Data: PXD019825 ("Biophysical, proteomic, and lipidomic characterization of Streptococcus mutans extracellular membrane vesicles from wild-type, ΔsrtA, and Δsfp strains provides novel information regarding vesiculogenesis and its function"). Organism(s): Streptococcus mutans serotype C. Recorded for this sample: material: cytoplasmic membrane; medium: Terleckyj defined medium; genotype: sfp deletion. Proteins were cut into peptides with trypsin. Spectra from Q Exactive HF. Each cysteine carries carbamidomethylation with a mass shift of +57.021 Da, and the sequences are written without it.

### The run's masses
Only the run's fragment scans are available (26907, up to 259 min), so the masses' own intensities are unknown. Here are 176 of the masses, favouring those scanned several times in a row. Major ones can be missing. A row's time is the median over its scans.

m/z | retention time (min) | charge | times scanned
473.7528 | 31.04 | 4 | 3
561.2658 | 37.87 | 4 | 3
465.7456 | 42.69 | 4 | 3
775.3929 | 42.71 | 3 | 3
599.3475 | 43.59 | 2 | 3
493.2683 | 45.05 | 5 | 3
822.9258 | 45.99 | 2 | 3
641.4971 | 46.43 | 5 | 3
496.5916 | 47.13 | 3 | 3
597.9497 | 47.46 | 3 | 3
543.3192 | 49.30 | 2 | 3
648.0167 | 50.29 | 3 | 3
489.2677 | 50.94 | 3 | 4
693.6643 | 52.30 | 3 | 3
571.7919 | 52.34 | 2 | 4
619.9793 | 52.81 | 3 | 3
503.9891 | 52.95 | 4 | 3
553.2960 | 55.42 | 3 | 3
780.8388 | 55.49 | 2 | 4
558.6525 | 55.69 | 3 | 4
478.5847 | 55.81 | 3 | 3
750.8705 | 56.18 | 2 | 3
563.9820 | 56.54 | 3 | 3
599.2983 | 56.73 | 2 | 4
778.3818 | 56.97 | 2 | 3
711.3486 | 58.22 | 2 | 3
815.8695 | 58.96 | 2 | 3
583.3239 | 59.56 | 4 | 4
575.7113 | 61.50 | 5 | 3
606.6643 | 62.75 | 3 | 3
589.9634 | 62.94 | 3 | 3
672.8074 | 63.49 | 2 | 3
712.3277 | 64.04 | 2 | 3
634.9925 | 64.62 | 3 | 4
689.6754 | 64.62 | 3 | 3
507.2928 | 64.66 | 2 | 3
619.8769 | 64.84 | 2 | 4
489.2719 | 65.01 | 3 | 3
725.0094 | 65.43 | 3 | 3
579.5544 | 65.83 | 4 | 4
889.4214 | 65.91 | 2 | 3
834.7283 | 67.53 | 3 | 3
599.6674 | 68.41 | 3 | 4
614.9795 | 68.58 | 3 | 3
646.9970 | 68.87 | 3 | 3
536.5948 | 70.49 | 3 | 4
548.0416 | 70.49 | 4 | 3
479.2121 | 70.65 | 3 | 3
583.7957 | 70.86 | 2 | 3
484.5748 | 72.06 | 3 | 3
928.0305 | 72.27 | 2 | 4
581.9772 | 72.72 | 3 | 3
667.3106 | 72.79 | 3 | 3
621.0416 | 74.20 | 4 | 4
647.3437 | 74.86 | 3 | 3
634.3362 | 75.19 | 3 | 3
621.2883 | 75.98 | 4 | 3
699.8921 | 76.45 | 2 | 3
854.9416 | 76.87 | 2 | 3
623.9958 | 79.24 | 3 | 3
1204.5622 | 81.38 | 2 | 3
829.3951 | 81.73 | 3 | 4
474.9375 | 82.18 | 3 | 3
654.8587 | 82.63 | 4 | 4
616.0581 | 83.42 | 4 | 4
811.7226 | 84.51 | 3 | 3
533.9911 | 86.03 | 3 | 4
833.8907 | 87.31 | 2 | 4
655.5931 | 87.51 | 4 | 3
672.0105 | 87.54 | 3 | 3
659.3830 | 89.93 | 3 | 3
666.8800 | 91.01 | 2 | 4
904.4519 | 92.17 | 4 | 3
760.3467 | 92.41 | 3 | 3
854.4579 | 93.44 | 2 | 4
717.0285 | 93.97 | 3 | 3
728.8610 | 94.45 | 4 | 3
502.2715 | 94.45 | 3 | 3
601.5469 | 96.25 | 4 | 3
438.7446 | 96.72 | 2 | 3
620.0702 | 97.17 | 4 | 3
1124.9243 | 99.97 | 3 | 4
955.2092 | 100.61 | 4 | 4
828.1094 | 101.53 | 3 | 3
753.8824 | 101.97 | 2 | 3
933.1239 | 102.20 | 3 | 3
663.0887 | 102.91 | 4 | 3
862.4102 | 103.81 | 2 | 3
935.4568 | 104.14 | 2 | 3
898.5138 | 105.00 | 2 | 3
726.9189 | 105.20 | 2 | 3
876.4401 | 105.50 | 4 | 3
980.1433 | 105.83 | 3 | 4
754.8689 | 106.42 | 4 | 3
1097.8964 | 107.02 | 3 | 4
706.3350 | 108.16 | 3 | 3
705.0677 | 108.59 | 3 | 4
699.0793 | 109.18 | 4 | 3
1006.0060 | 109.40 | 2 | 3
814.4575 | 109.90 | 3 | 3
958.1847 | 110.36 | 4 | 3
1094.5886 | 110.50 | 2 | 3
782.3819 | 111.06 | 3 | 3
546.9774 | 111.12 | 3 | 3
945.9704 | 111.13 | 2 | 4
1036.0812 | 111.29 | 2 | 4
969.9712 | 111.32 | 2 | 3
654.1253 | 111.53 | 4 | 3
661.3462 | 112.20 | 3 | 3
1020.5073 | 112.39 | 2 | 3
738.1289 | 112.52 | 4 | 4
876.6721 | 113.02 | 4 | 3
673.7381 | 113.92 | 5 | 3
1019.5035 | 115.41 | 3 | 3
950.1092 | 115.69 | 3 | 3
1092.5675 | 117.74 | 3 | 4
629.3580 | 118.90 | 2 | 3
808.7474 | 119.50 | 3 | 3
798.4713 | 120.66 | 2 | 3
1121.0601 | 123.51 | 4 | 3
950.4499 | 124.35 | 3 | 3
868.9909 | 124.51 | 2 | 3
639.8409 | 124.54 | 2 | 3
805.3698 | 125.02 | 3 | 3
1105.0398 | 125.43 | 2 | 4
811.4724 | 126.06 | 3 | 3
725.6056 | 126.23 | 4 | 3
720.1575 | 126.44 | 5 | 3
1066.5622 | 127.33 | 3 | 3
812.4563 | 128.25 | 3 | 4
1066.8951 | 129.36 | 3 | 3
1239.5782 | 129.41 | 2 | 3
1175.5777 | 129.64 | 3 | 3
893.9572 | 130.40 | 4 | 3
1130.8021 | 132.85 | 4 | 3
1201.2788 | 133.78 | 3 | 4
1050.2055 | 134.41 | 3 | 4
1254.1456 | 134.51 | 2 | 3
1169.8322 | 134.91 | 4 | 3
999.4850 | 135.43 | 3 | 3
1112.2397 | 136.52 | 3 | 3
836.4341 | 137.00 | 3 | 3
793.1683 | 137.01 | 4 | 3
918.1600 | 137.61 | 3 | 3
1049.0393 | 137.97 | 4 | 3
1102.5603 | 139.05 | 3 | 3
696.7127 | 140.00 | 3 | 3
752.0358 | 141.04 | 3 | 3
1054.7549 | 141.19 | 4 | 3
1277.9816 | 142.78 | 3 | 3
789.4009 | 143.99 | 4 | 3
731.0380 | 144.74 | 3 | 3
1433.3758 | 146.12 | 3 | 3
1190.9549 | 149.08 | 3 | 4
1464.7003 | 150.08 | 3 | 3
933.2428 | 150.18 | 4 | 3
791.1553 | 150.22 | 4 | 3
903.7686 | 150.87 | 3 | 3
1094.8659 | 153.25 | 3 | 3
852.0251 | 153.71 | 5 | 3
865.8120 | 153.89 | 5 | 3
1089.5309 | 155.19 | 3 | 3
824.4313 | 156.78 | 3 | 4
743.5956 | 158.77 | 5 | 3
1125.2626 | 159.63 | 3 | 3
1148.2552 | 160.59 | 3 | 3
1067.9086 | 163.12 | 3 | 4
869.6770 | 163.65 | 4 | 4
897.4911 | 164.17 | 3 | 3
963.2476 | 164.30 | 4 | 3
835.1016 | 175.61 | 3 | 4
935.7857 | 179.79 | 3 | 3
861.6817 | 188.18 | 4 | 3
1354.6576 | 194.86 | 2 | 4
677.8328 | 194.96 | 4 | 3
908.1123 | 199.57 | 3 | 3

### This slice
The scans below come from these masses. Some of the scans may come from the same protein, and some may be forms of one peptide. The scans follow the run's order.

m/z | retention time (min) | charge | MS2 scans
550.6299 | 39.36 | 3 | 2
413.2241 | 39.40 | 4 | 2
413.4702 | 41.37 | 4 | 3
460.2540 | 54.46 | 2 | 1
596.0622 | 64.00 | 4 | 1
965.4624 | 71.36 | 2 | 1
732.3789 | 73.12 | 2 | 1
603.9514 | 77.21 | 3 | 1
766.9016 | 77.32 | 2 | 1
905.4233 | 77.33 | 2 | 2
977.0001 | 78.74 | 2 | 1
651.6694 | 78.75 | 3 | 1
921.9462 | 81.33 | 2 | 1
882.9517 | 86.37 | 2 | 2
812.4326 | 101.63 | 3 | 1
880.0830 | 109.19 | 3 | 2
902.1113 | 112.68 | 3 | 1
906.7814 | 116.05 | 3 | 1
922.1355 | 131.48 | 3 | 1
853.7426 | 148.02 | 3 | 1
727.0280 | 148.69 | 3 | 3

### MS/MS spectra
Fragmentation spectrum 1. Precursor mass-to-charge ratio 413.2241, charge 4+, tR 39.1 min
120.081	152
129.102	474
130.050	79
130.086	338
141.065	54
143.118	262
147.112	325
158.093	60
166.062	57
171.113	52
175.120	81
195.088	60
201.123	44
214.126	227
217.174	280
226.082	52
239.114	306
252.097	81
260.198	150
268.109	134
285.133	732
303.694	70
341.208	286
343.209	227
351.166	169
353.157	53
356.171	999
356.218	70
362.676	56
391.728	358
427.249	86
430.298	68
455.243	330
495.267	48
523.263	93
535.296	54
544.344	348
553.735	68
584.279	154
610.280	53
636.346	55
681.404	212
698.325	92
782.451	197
Possible peptides:
  FHAVENAVTHNGLLK - 99%
Fragment matches:
mz,ion
120.081,Imm-F
129.102,y1-H2O
130.086,y1-NH3
143.118,int. AV-CO
147.112,y1
171.113,int. AV
201.123,int. VT
239.114,int. TH
260.198,y2
285.133,b2
341.208,y6²⁺
353.157,int. THN
356.171,b3
391.728,y7²⁺
430.298,y4
455.243,b4
544.344,y5
584.279,b5
681.404,y6
698.325,b6
782.451,y7

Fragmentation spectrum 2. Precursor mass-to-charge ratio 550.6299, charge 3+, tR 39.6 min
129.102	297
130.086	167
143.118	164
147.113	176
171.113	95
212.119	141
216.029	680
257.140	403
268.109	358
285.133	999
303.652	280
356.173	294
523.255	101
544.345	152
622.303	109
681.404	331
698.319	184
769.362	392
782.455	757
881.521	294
Same neutral mass as scan 1, in a different charge state and at about the same time. Recurring here: scan 1's b2, b3, b6, y1, y5, y6 and y7.
Possible peptides:
  FHAVENAVTHNGLLK - 99%
Fragment matches:
mz,ion
129.102,y1-H2O
130.086,y1-NH3
143.118,int. AV-CO
147.113,y1
171.113,int. AV
257.140,a2
285.133,b2
356.173,b3
544.345,y5
681.404,y6
698.319,b6
769.362,b7
782.455,y7
881.521,y8

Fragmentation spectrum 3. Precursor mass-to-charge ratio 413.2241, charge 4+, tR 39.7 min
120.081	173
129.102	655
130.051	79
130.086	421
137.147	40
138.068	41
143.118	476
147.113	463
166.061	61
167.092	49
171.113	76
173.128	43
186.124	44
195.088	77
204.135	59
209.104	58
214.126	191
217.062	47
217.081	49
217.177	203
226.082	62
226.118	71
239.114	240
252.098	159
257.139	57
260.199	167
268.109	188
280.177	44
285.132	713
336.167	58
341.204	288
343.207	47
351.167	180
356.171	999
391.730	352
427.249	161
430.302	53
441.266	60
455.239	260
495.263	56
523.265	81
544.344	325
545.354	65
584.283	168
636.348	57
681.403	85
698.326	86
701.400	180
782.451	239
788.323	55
Same precursor as scan 1. The peaks in common include that scan's y1, y2, y4, y5, y6, y6²⁺, y7 and y7²⁺.
Possible peptides:
  FHAVENAVTHNGLLK - 99%
Fragment matches:
mz,ion
120.081,Imm-F
129.102,y1-H2O
130.086,y1-NH3
143.118,int. AV-CO
147.113,y1
171.113,int. AV
209.104,int. HA
239.114,int. TH
257.139,a2
260.199,y2
285.132,b2
341.204,y6²⁺
356.171,b3
391.730,y7²⁺
430.302,y4
441.266,y8²⁺
455.239,b4
544.344,y5
584.283,b5
681.403,y6
698.326,b6
782.451,y7

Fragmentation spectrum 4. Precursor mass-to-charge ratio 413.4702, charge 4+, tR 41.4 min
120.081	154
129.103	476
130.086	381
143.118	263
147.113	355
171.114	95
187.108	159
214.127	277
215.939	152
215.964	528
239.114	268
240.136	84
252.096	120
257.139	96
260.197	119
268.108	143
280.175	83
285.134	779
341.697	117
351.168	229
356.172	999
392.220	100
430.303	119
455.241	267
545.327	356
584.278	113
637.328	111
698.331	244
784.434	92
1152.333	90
Against scan 2, this peptide measures about 0.98 Da heavier. Recurring here: that scan's b2, b3, b6 and y1. Moved by the same mass: that scan's y5 to 545.327.
Possible peptides:
  FHAVENAVTHN[+0.9840]GLLK - 98%
Fragment matches:
mz,ion
120.081,Imm-F
129.103,y1-H2O
130.086,y1-NH3
143.118,int. AV-CO
147.113,y1
171.114,int. AV
239.114,int. TH
257.139,a2
260.197,y2
285.134,b2
341.697,y6²⁺
356.172,b3
392.220,y7²⁺
430.303,y4
455.241,b4
545.327,y5
584.278,b5
698.331,b6

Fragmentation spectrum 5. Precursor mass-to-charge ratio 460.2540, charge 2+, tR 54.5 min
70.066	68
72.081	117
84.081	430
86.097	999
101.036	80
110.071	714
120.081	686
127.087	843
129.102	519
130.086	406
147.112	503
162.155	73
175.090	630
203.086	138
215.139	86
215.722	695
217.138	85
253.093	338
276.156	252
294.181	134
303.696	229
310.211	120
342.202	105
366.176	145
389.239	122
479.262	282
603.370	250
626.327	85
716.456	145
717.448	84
Possible peptides:
  HDILFFK - 99%
Fragment matches:
mz,ion
84.081,Imm-K-NH3
86.097,Imm-L/I
110.071,Imm-H
120.081,Imm-F
129.102,y1-H2O
130.086,y1-NH3
147.112,y1
253.093,b2
294.181,y2
342.202,int. DIL
366.176,b3
479.262,b4
626.327,b5

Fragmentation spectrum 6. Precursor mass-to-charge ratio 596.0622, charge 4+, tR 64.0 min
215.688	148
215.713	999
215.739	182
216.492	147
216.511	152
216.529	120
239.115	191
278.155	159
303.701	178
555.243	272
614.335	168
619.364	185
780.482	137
Possible peptides:
  THTTNVSTFQTPTHGPLGIIMK - 60%
  anything else - 40%
Fragment matches:
mz,ion
239.115,b2
278.155,y2
555.243,b5

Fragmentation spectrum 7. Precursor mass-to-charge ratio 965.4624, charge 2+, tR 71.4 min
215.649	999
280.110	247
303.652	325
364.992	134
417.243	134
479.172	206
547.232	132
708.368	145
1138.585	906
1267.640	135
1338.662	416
Possible peptides:
  CFNGIAEPVYAYQGGGVK - 90%
Fragment matches:
mz,ion
280.110,a2
417.243,y5
479.172,b4
708.368,y7
1138.585,y11
1267.640,y12
1338.662,y13

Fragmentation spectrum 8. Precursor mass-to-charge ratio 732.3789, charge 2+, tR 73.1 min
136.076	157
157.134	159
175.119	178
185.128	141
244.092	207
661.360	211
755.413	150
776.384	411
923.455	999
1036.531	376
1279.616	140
Possible peptides:
  LADQLFDSNLTAR - 99%
Fragment matches:
mz,ion
157.134,a2
175.119,y1
185.128,b2
244.092,int. DQ
661.360,y6
776.384,y7
923.455,y8
1036.531,y9
1279.616,y11

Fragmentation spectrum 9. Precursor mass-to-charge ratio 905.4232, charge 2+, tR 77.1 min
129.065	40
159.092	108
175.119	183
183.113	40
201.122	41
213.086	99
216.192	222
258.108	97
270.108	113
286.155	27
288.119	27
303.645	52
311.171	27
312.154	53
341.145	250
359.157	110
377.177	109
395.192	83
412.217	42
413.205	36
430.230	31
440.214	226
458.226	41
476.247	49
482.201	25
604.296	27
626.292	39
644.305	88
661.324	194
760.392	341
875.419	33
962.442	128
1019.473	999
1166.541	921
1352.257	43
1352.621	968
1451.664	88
Possible peptides:
  AGETVWFGSDVGQVSDR - 99%
Fragment matches:
mz,ion
129.065,b2
159.092,Imm-W
175.119,y1
183.113,int. TV-H2O
201.122,int. TV
258.108,b3
270.108,int. GET-H2O
286.155,int. VW
288.119,int. GET
341.145,b4-H2O
359.157,b4
377.177,y3
430.230,a5
440.214,b5-H2O
458.226,b5
476.247,y4
626.292,b6-H2O
644.305,b6
661.324,y6
760.392,y7
875.419,y8
1019.473,y10
1166.541,y11
1352.621,y12

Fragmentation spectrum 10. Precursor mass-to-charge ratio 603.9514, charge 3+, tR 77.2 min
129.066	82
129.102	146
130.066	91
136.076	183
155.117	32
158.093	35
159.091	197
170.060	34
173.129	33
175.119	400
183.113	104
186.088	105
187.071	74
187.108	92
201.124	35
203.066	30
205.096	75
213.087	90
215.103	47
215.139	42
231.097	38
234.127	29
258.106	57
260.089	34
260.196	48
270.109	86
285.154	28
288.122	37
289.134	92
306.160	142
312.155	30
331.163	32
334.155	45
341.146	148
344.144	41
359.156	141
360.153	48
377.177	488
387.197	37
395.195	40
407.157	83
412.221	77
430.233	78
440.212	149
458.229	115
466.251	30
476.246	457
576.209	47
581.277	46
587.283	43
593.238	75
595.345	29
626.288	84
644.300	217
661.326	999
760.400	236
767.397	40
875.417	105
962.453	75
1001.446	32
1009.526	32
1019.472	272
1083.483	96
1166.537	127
Same neutral mass as scan 9, at another charge and at about the same time. The peaks in common include that scan's y1, y3, y4, y6, y7, y8, y10 and y11.
Possible peptides:
  AGETVWFGSDVGQVSDR - 99%
Fragment matches:
mz,ion
129.066,b2
158.093,y1-NH3
159.091,Imm-W
173.129,int. TV-CO
175.119,y1
183.113,int. TV-H2O
186.088,int. GQ
187.071,int. GE
187.108,int. VS
201.124,int. TV
203.066,int. SD
205.096,int. FG
213.087,int. ET-H2O
215.103,int. DV
231.097,int. ET
258.106,b3
260.089,int. GSD
285.154,int. VGQ
306.160,int. WF-CO
331.163,y6²⁺
334.155,int. WF
341.146,b4-H2O
359.156,b4
360.153,y3-NH3
377.177,y3
407.157,int. FGSD
440.212,b5-H2O
458.229,b5
476.246,y4
587.283,y5-NH3
626.288,b6-H2O
644.300,b6
661.326,y6
760.400,y7
875.417,y8
962.453,y9
1001.446,y10-H2O
1019.472,y10
1166.537,y11

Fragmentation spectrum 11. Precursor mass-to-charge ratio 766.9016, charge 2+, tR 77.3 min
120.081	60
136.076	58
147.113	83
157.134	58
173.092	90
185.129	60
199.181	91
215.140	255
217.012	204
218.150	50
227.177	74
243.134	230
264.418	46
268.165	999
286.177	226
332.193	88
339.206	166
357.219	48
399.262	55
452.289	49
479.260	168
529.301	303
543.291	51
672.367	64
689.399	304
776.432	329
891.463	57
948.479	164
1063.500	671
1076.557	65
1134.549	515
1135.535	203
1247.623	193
Possible peptides: unidentified

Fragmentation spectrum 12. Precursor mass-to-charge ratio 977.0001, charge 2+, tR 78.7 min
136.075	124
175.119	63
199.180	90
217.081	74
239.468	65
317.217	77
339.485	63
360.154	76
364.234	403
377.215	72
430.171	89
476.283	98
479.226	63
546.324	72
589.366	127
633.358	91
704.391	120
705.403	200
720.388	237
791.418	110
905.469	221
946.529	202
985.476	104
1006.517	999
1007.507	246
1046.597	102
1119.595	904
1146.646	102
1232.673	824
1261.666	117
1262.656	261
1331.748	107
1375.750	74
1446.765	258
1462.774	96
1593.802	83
Possible peptides:
  SSQGFDVLITNASSTQGIK - 99%
Fragment matches:
mz,ion
317.217,y3
360.154,b4
546.324,y5
633.358,y6
720.388,y7
791.418,y8
905.469,y9
1006.517,y10
1119.595,y11
1232.673,y12
1331.748,y13
1446.765,y14

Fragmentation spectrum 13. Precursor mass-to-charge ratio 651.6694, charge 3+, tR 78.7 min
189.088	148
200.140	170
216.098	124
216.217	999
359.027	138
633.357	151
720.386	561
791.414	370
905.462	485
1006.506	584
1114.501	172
The same neutral mass as scan 12, in a different charge state and at about the same time. Shared peaks include that scan's y6, y7, y8, y9 and y10.
Possible peptides:
  SSQGFDVLITNASSTQGIK - 90%
Fragment matches:
mz,ion
216.098,int. SQ
633.357,y6
720.386,y7
791.414,y8
905.462,y9
1006.506,y10

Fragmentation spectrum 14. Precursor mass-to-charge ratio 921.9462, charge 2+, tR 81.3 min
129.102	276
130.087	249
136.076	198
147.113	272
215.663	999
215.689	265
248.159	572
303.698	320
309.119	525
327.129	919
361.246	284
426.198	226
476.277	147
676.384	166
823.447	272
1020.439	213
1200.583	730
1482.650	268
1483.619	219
Possible peptides:
  [-17.0265]-QSQVENDHVFSIDLTK - 99%
Fragment matches:
mz,ion
129.102,y1-H2O
130.087,y1-NH3
147.113,y1
248.159,y2
309.119,b3-H2O
327.129,b3
361.246,y3
426.198,b4
476.277,y4
676.384,y6
823.447,y7
1020.439,b9
1482.650,b13

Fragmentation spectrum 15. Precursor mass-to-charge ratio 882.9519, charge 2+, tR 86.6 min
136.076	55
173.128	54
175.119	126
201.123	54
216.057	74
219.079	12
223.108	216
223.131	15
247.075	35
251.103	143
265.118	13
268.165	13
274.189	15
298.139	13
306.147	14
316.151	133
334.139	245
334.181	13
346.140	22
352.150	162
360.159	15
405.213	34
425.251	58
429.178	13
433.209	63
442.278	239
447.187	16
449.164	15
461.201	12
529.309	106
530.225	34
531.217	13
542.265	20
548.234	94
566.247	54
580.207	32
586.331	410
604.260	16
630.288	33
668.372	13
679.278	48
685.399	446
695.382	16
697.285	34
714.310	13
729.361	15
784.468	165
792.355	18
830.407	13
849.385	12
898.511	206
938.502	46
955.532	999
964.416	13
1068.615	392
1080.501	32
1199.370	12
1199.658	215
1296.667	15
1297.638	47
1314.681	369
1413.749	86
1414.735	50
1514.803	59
Possible peptides:
  SYTVDMLGNVVGSPAVR - 99%
Fragment matches:
mz,ion
136.076,Imm-Y
173.128,int. TV-CO
175.119,y1
201.123,int. TV
219.079,int. DM-CO
223.108,a2
247.075,int. DM
251.103,b2
265.118,int. YT
268.165,int. PAV
274.189,y2
298.139,int. TVD-H2O
316.151,int. TVD
334.139,b3-H2O
352.150,b3
360.159,int. DML
425.251,y4-NH3
433.209,b4-H2O
442.278,y4
447.187,int. TVDM
529.309,y5
548.234,b5-H2O
566.247,b5
586.331,y6
668.372,y7-NH3
679.278,b6-H2O
685.399,y7
697.285,b6
784.468,y8
792.355,b7-H2O
849.385,b8-H2O
898.511,y9
938.502,y10-NH3
955.532,y10
964.416,b9-NH3
1068.615,y11
1080.501,b10
1199.658,y12
1296.667,y13-H2O
1314.681,y13
1413.749,y14
1514.803,y15

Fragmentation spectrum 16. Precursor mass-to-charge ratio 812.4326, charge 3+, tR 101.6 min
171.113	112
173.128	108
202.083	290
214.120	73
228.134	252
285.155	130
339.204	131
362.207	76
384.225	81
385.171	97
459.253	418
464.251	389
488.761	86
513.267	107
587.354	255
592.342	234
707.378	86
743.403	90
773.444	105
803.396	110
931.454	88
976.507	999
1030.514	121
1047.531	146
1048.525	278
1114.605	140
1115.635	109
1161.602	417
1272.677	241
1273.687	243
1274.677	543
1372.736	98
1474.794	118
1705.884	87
Possible peptides:
  VGLNLSDYVSIINAPTADKPYGK - 90%
Fragment matches:
mz,ion
171.113,int. GL
228.134,int. LN
285.155,int. GLN
384.225,b4
385.171,int. PTAD
464.251,y4
488.761,y9²⁺
513.267,int. PTADK
592.342,y5
707.378,y6
976.507,y9
1030.514,b10-H2O
1047.531,y10
1048.525,b10
1161.602,b11
1274.677,b12
1474.794,y14

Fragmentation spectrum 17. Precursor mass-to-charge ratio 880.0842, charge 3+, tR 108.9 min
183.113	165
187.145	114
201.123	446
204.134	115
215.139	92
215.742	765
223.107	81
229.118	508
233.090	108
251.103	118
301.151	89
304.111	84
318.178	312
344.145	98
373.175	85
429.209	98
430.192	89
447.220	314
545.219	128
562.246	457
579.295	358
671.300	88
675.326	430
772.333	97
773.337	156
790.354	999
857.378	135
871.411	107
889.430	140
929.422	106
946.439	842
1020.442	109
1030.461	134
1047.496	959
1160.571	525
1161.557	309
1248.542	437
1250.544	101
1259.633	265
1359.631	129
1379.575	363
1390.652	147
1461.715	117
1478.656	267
Possible peptides:
  LDYSESLMTHAMVLTGVDLDENGK - 99%
Fragment matches:
mz,ion
187.145,int. LT-CO
201.123,a2
204.134,y2
215.139,int. LT
223.107,int. YS-CO
229.118,b2
233.090,int. YS-H2O
251.103,int. YS
301.151,y3-NH3
304.111,int. SES
318.178,y3
344.145,int. DLD
429.209,y4-H2O
430.192,y4-NH3
447.220,y4
545.219,y5-NH3
562.246,y5
675.326,y6
772.333,y7-H2O
773.337,y7-NH3
790.354,y7
871.411,y8-H2O
889.430,y8
929.422,y9-NH3
946.439,y9
1030.461,y10-NH3
1047.496,y10
1160.571,y11
1248.542,b11
1259.633,y12
1379.575,b12
1461.715,y14
1478.656,b13

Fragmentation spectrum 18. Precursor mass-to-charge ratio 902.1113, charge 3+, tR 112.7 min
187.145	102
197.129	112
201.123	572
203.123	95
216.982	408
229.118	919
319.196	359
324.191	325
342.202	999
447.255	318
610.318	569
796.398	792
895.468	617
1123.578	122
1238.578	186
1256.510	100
Possible peptides:
  EVLVPVWSEQNGQDDIVWYQATK - 90%
Fragment matches:
mz,ion
197.129,int. VP
201.123,a2
229.118,b2
319.196,y3
324.191,b3-H2O
342.202,b3
447.255,y4
610.318,y5
796.398,y6
895.468,y7
1123.578,y9

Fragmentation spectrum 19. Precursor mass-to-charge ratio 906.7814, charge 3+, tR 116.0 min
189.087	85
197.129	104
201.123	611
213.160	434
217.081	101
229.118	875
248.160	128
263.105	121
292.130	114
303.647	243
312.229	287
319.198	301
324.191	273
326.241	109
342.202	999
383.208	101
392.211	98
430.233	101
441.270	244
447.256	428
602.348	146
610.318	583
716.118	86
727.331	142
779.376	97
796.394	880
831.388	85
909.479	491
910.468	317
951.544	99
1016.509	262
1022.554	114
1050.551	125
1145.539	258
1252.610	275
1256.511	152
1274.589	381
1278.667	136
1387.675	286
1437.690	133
Possible peptides:
  EVLVPVWSEQNGQDDIIWYQATK - 99%
Fragment matches:
mz,ion
189.087,int. SE-CO
197.129,int. VP
201.123,a2
213.160,int. VL
217.081,int. SE
229.118,b2
248.160,y2
292.130,int. YQ
312.229,int. VLV
319.198,y3
324.191,b3-H2O
342.202,b3
383.208,int. PVW
430.233,y4-NH3
441.270,b4
447.256,y4
610.318,y5
779.376,y6-NH3
796.394,y6
831.388,y14-H2O²⁺
909.479,y7
1022.554,y8
1252.610,y10
1437.690,y12

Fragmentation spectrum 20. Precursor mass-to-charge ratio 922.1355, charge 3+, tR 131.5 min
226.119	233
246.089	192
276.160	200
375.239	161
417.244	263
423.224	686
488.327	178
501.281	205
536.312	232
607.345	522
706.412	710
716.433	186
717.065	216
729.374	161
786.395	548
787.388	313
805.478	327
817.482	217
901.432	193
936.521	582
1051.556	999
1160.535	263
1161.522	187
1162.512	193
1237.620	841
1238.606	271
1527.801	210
Possible peptides:
  VKFLLDTPQQDGGQWDMVVALFEK - 99%
Fragment matches:
mz,ion
226.119,int. PQ
276.160,y2
375.239,b3
423.224,y3
488.327,b4
536.312,y4
607.345,y5
706.412,y6
716.433,b6
805.478,y7
817.482,b7
936.521,y8
1051.556,y9
1237.620,y10
1527.801,b14
Probably co-isolated: NMITGAAQM[+15.9949]DGAILVVASTDGPMPQTR [z=3] - b2 246.089, y4 501.281, y6 729.374, y7 786.395, y11 1160.535

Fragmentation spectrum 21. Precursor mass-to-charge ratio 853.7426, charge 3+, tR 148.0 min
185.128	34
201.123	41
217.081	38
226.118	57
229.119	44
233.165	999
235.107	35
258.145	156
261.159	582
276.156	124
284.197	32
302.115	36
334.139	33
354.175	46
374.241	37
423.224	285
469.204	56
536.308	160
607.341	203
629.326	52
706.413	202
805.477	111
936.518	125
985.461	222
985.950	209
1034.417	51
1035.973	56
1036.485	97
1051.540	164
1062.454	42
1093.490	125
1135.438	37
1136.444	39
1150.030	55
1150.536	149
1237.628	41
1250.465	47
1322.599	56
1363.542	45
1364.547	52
Against scan 20, the neutral mass is about 205.18 Da lighter. Shared peaks include that scan's y3, y4, y5, y6, y7, y8, y9 and y10. Moved by the same mass: that scan's b14 to 1322.599 (b12 here).
Possible peptides:
  FLLDTPQQDGGQWDMVVALFEK + a sodium ion in place of a proton (+21.982 Da) (site open) - 90%
Fragment matches:
mz,ion
185.128,int. AL
201.123,int. LD-CO
217.081,int. DT
226.118,int. PQ
229.119,int. LD
233.165,a2
258.145,y2-H2O
261.159,b2
276.156,y2
284.197,int. VAL
302.115,int. WD
354.175,int. PQQ
374.241,b3
423.224,y3
536.308,y4
607.341,y5
706.413,y6
805.477,y7
936.518,y8
985.461,y17²⁺
1035.973,y18²⁺
1051.540,y9
1093.490,y19²⁺
1150.030,y20²⁺
1237.628,y10
1322.599,b12

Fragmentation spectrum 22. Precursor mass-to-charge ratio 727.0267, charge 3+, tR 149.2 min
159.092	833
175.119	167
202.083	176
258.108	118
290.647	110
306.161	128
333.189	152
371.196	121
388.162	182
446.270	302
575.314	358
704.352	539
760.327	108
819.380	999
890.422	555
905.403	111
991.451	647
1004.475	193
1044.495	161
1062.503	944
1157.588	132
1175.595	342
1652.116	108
Possible peptides:
  SNWFLEQVIATADEELASR - 99%
Fragment matches:
mz,ion
159.092,Imm-W
175.119,y1
202.083,b2
258.108,int. EQ
333.189,y3
388.162,b3
446.270,y4
575.314,y5
704.352,y6
760.327,b6-NH3
819.380,y7
890.422,y8
905.403,b7
991.451,y9
1004.475,b8
1044.495,y10-H2O
1062.503,y10
1157.588,y11-H2O
1175.595,y11

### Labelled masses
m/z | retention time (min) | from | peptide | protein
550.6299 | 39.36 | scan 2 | FHAVENAVTHNGLLK | pepC
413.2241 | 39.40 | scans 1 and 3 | FHAVENAVTHNGLLK | pepC
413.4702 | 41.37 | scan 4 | FHAVENAVTHN[+0.9840]GLLK | pepC
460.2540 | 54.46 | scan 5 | HDILFFK | aspG
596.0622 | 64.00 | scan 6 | THTTNVSTFQTPTHGPLGIIMK (uncertain) | aspG, if the peptide is right
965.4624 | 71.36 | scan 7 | CFNGIAEPVYAYQGGGVK | aspG
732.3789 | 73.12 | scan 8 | LADQLFDSNLTAR | Nucleoid-associated protein (A0AAX1K402)
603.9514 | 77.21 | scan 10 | AGETVWFGSDVGQVSDR | pepC
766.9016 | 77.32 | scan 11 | unassigned | -
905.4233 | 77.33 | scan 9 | AGETVWFGSDVGQVSDR | pepC
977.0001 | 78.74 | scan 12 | SSQGFDVLITNASSTQGIK | a variant or close relative of Putative 40K cell wall protein (D4AHF2)
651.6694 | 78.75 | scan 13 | SSQGFDVLITNASSTQGIK | a variant or close relative of Putative 40K cell wall protein (D4AHF2)
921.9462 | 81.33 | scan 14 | [-17.0265]-QSQVENDHVFSIDLTK | pepC
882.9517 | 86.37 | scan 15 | SYTVDMLGNVVGSPAVR | pepC
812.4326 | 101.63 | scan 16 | VGLNLSDYVSIINAPTADKPYGK | pepC
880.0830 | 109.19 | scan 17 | LDYSESLMTHAMVLTGVDLDENGK | pepC
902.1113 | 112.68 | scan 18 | EVLVPVWSEQNGQDDIVWYQATK | Putative 40K cell wall protein (D4AHF2)
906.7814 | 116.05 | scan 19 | EVLVPVWSEQNGQDDIIWYQATK | Putative 40K cell wall protein (D4AHF2)
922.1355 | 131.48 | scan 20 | VKFLLDTPQQDGGQWDMVVALFEK | pepC
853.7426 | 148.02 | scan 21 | FLLDTPQQDGGQWDMVVALFEK, carrying a sodium ion in place of a proton (+21.982 Da) at an undetermined site | pepC
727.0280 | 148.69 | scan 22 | SNWFLEQVIATADEELASR | pepC

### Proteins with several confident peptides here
- Scans 1, 2, 3, 4, 9, 10, 14, 15, 16, 17, 20, 21 and 22: 9 peptides of Aminopeptidase (pepC, Q8DVL5). These scans cover residues 22-36, 42-57, 107-125, 127-150, 252-291, 310-326 and 354-377 of its 444 residues.
- Scans 5 and 7: 2 peptides of asparaginase (aspG, Q8DSF7). These scans cover residues 180-186 and 262-279 of its 319 residues. Scan 6 may belong here too.
- Scans 12, 13, 18 and 19: 3 peptides of Putative 40K cell wall protein (D4AHF2) or of its close relatives.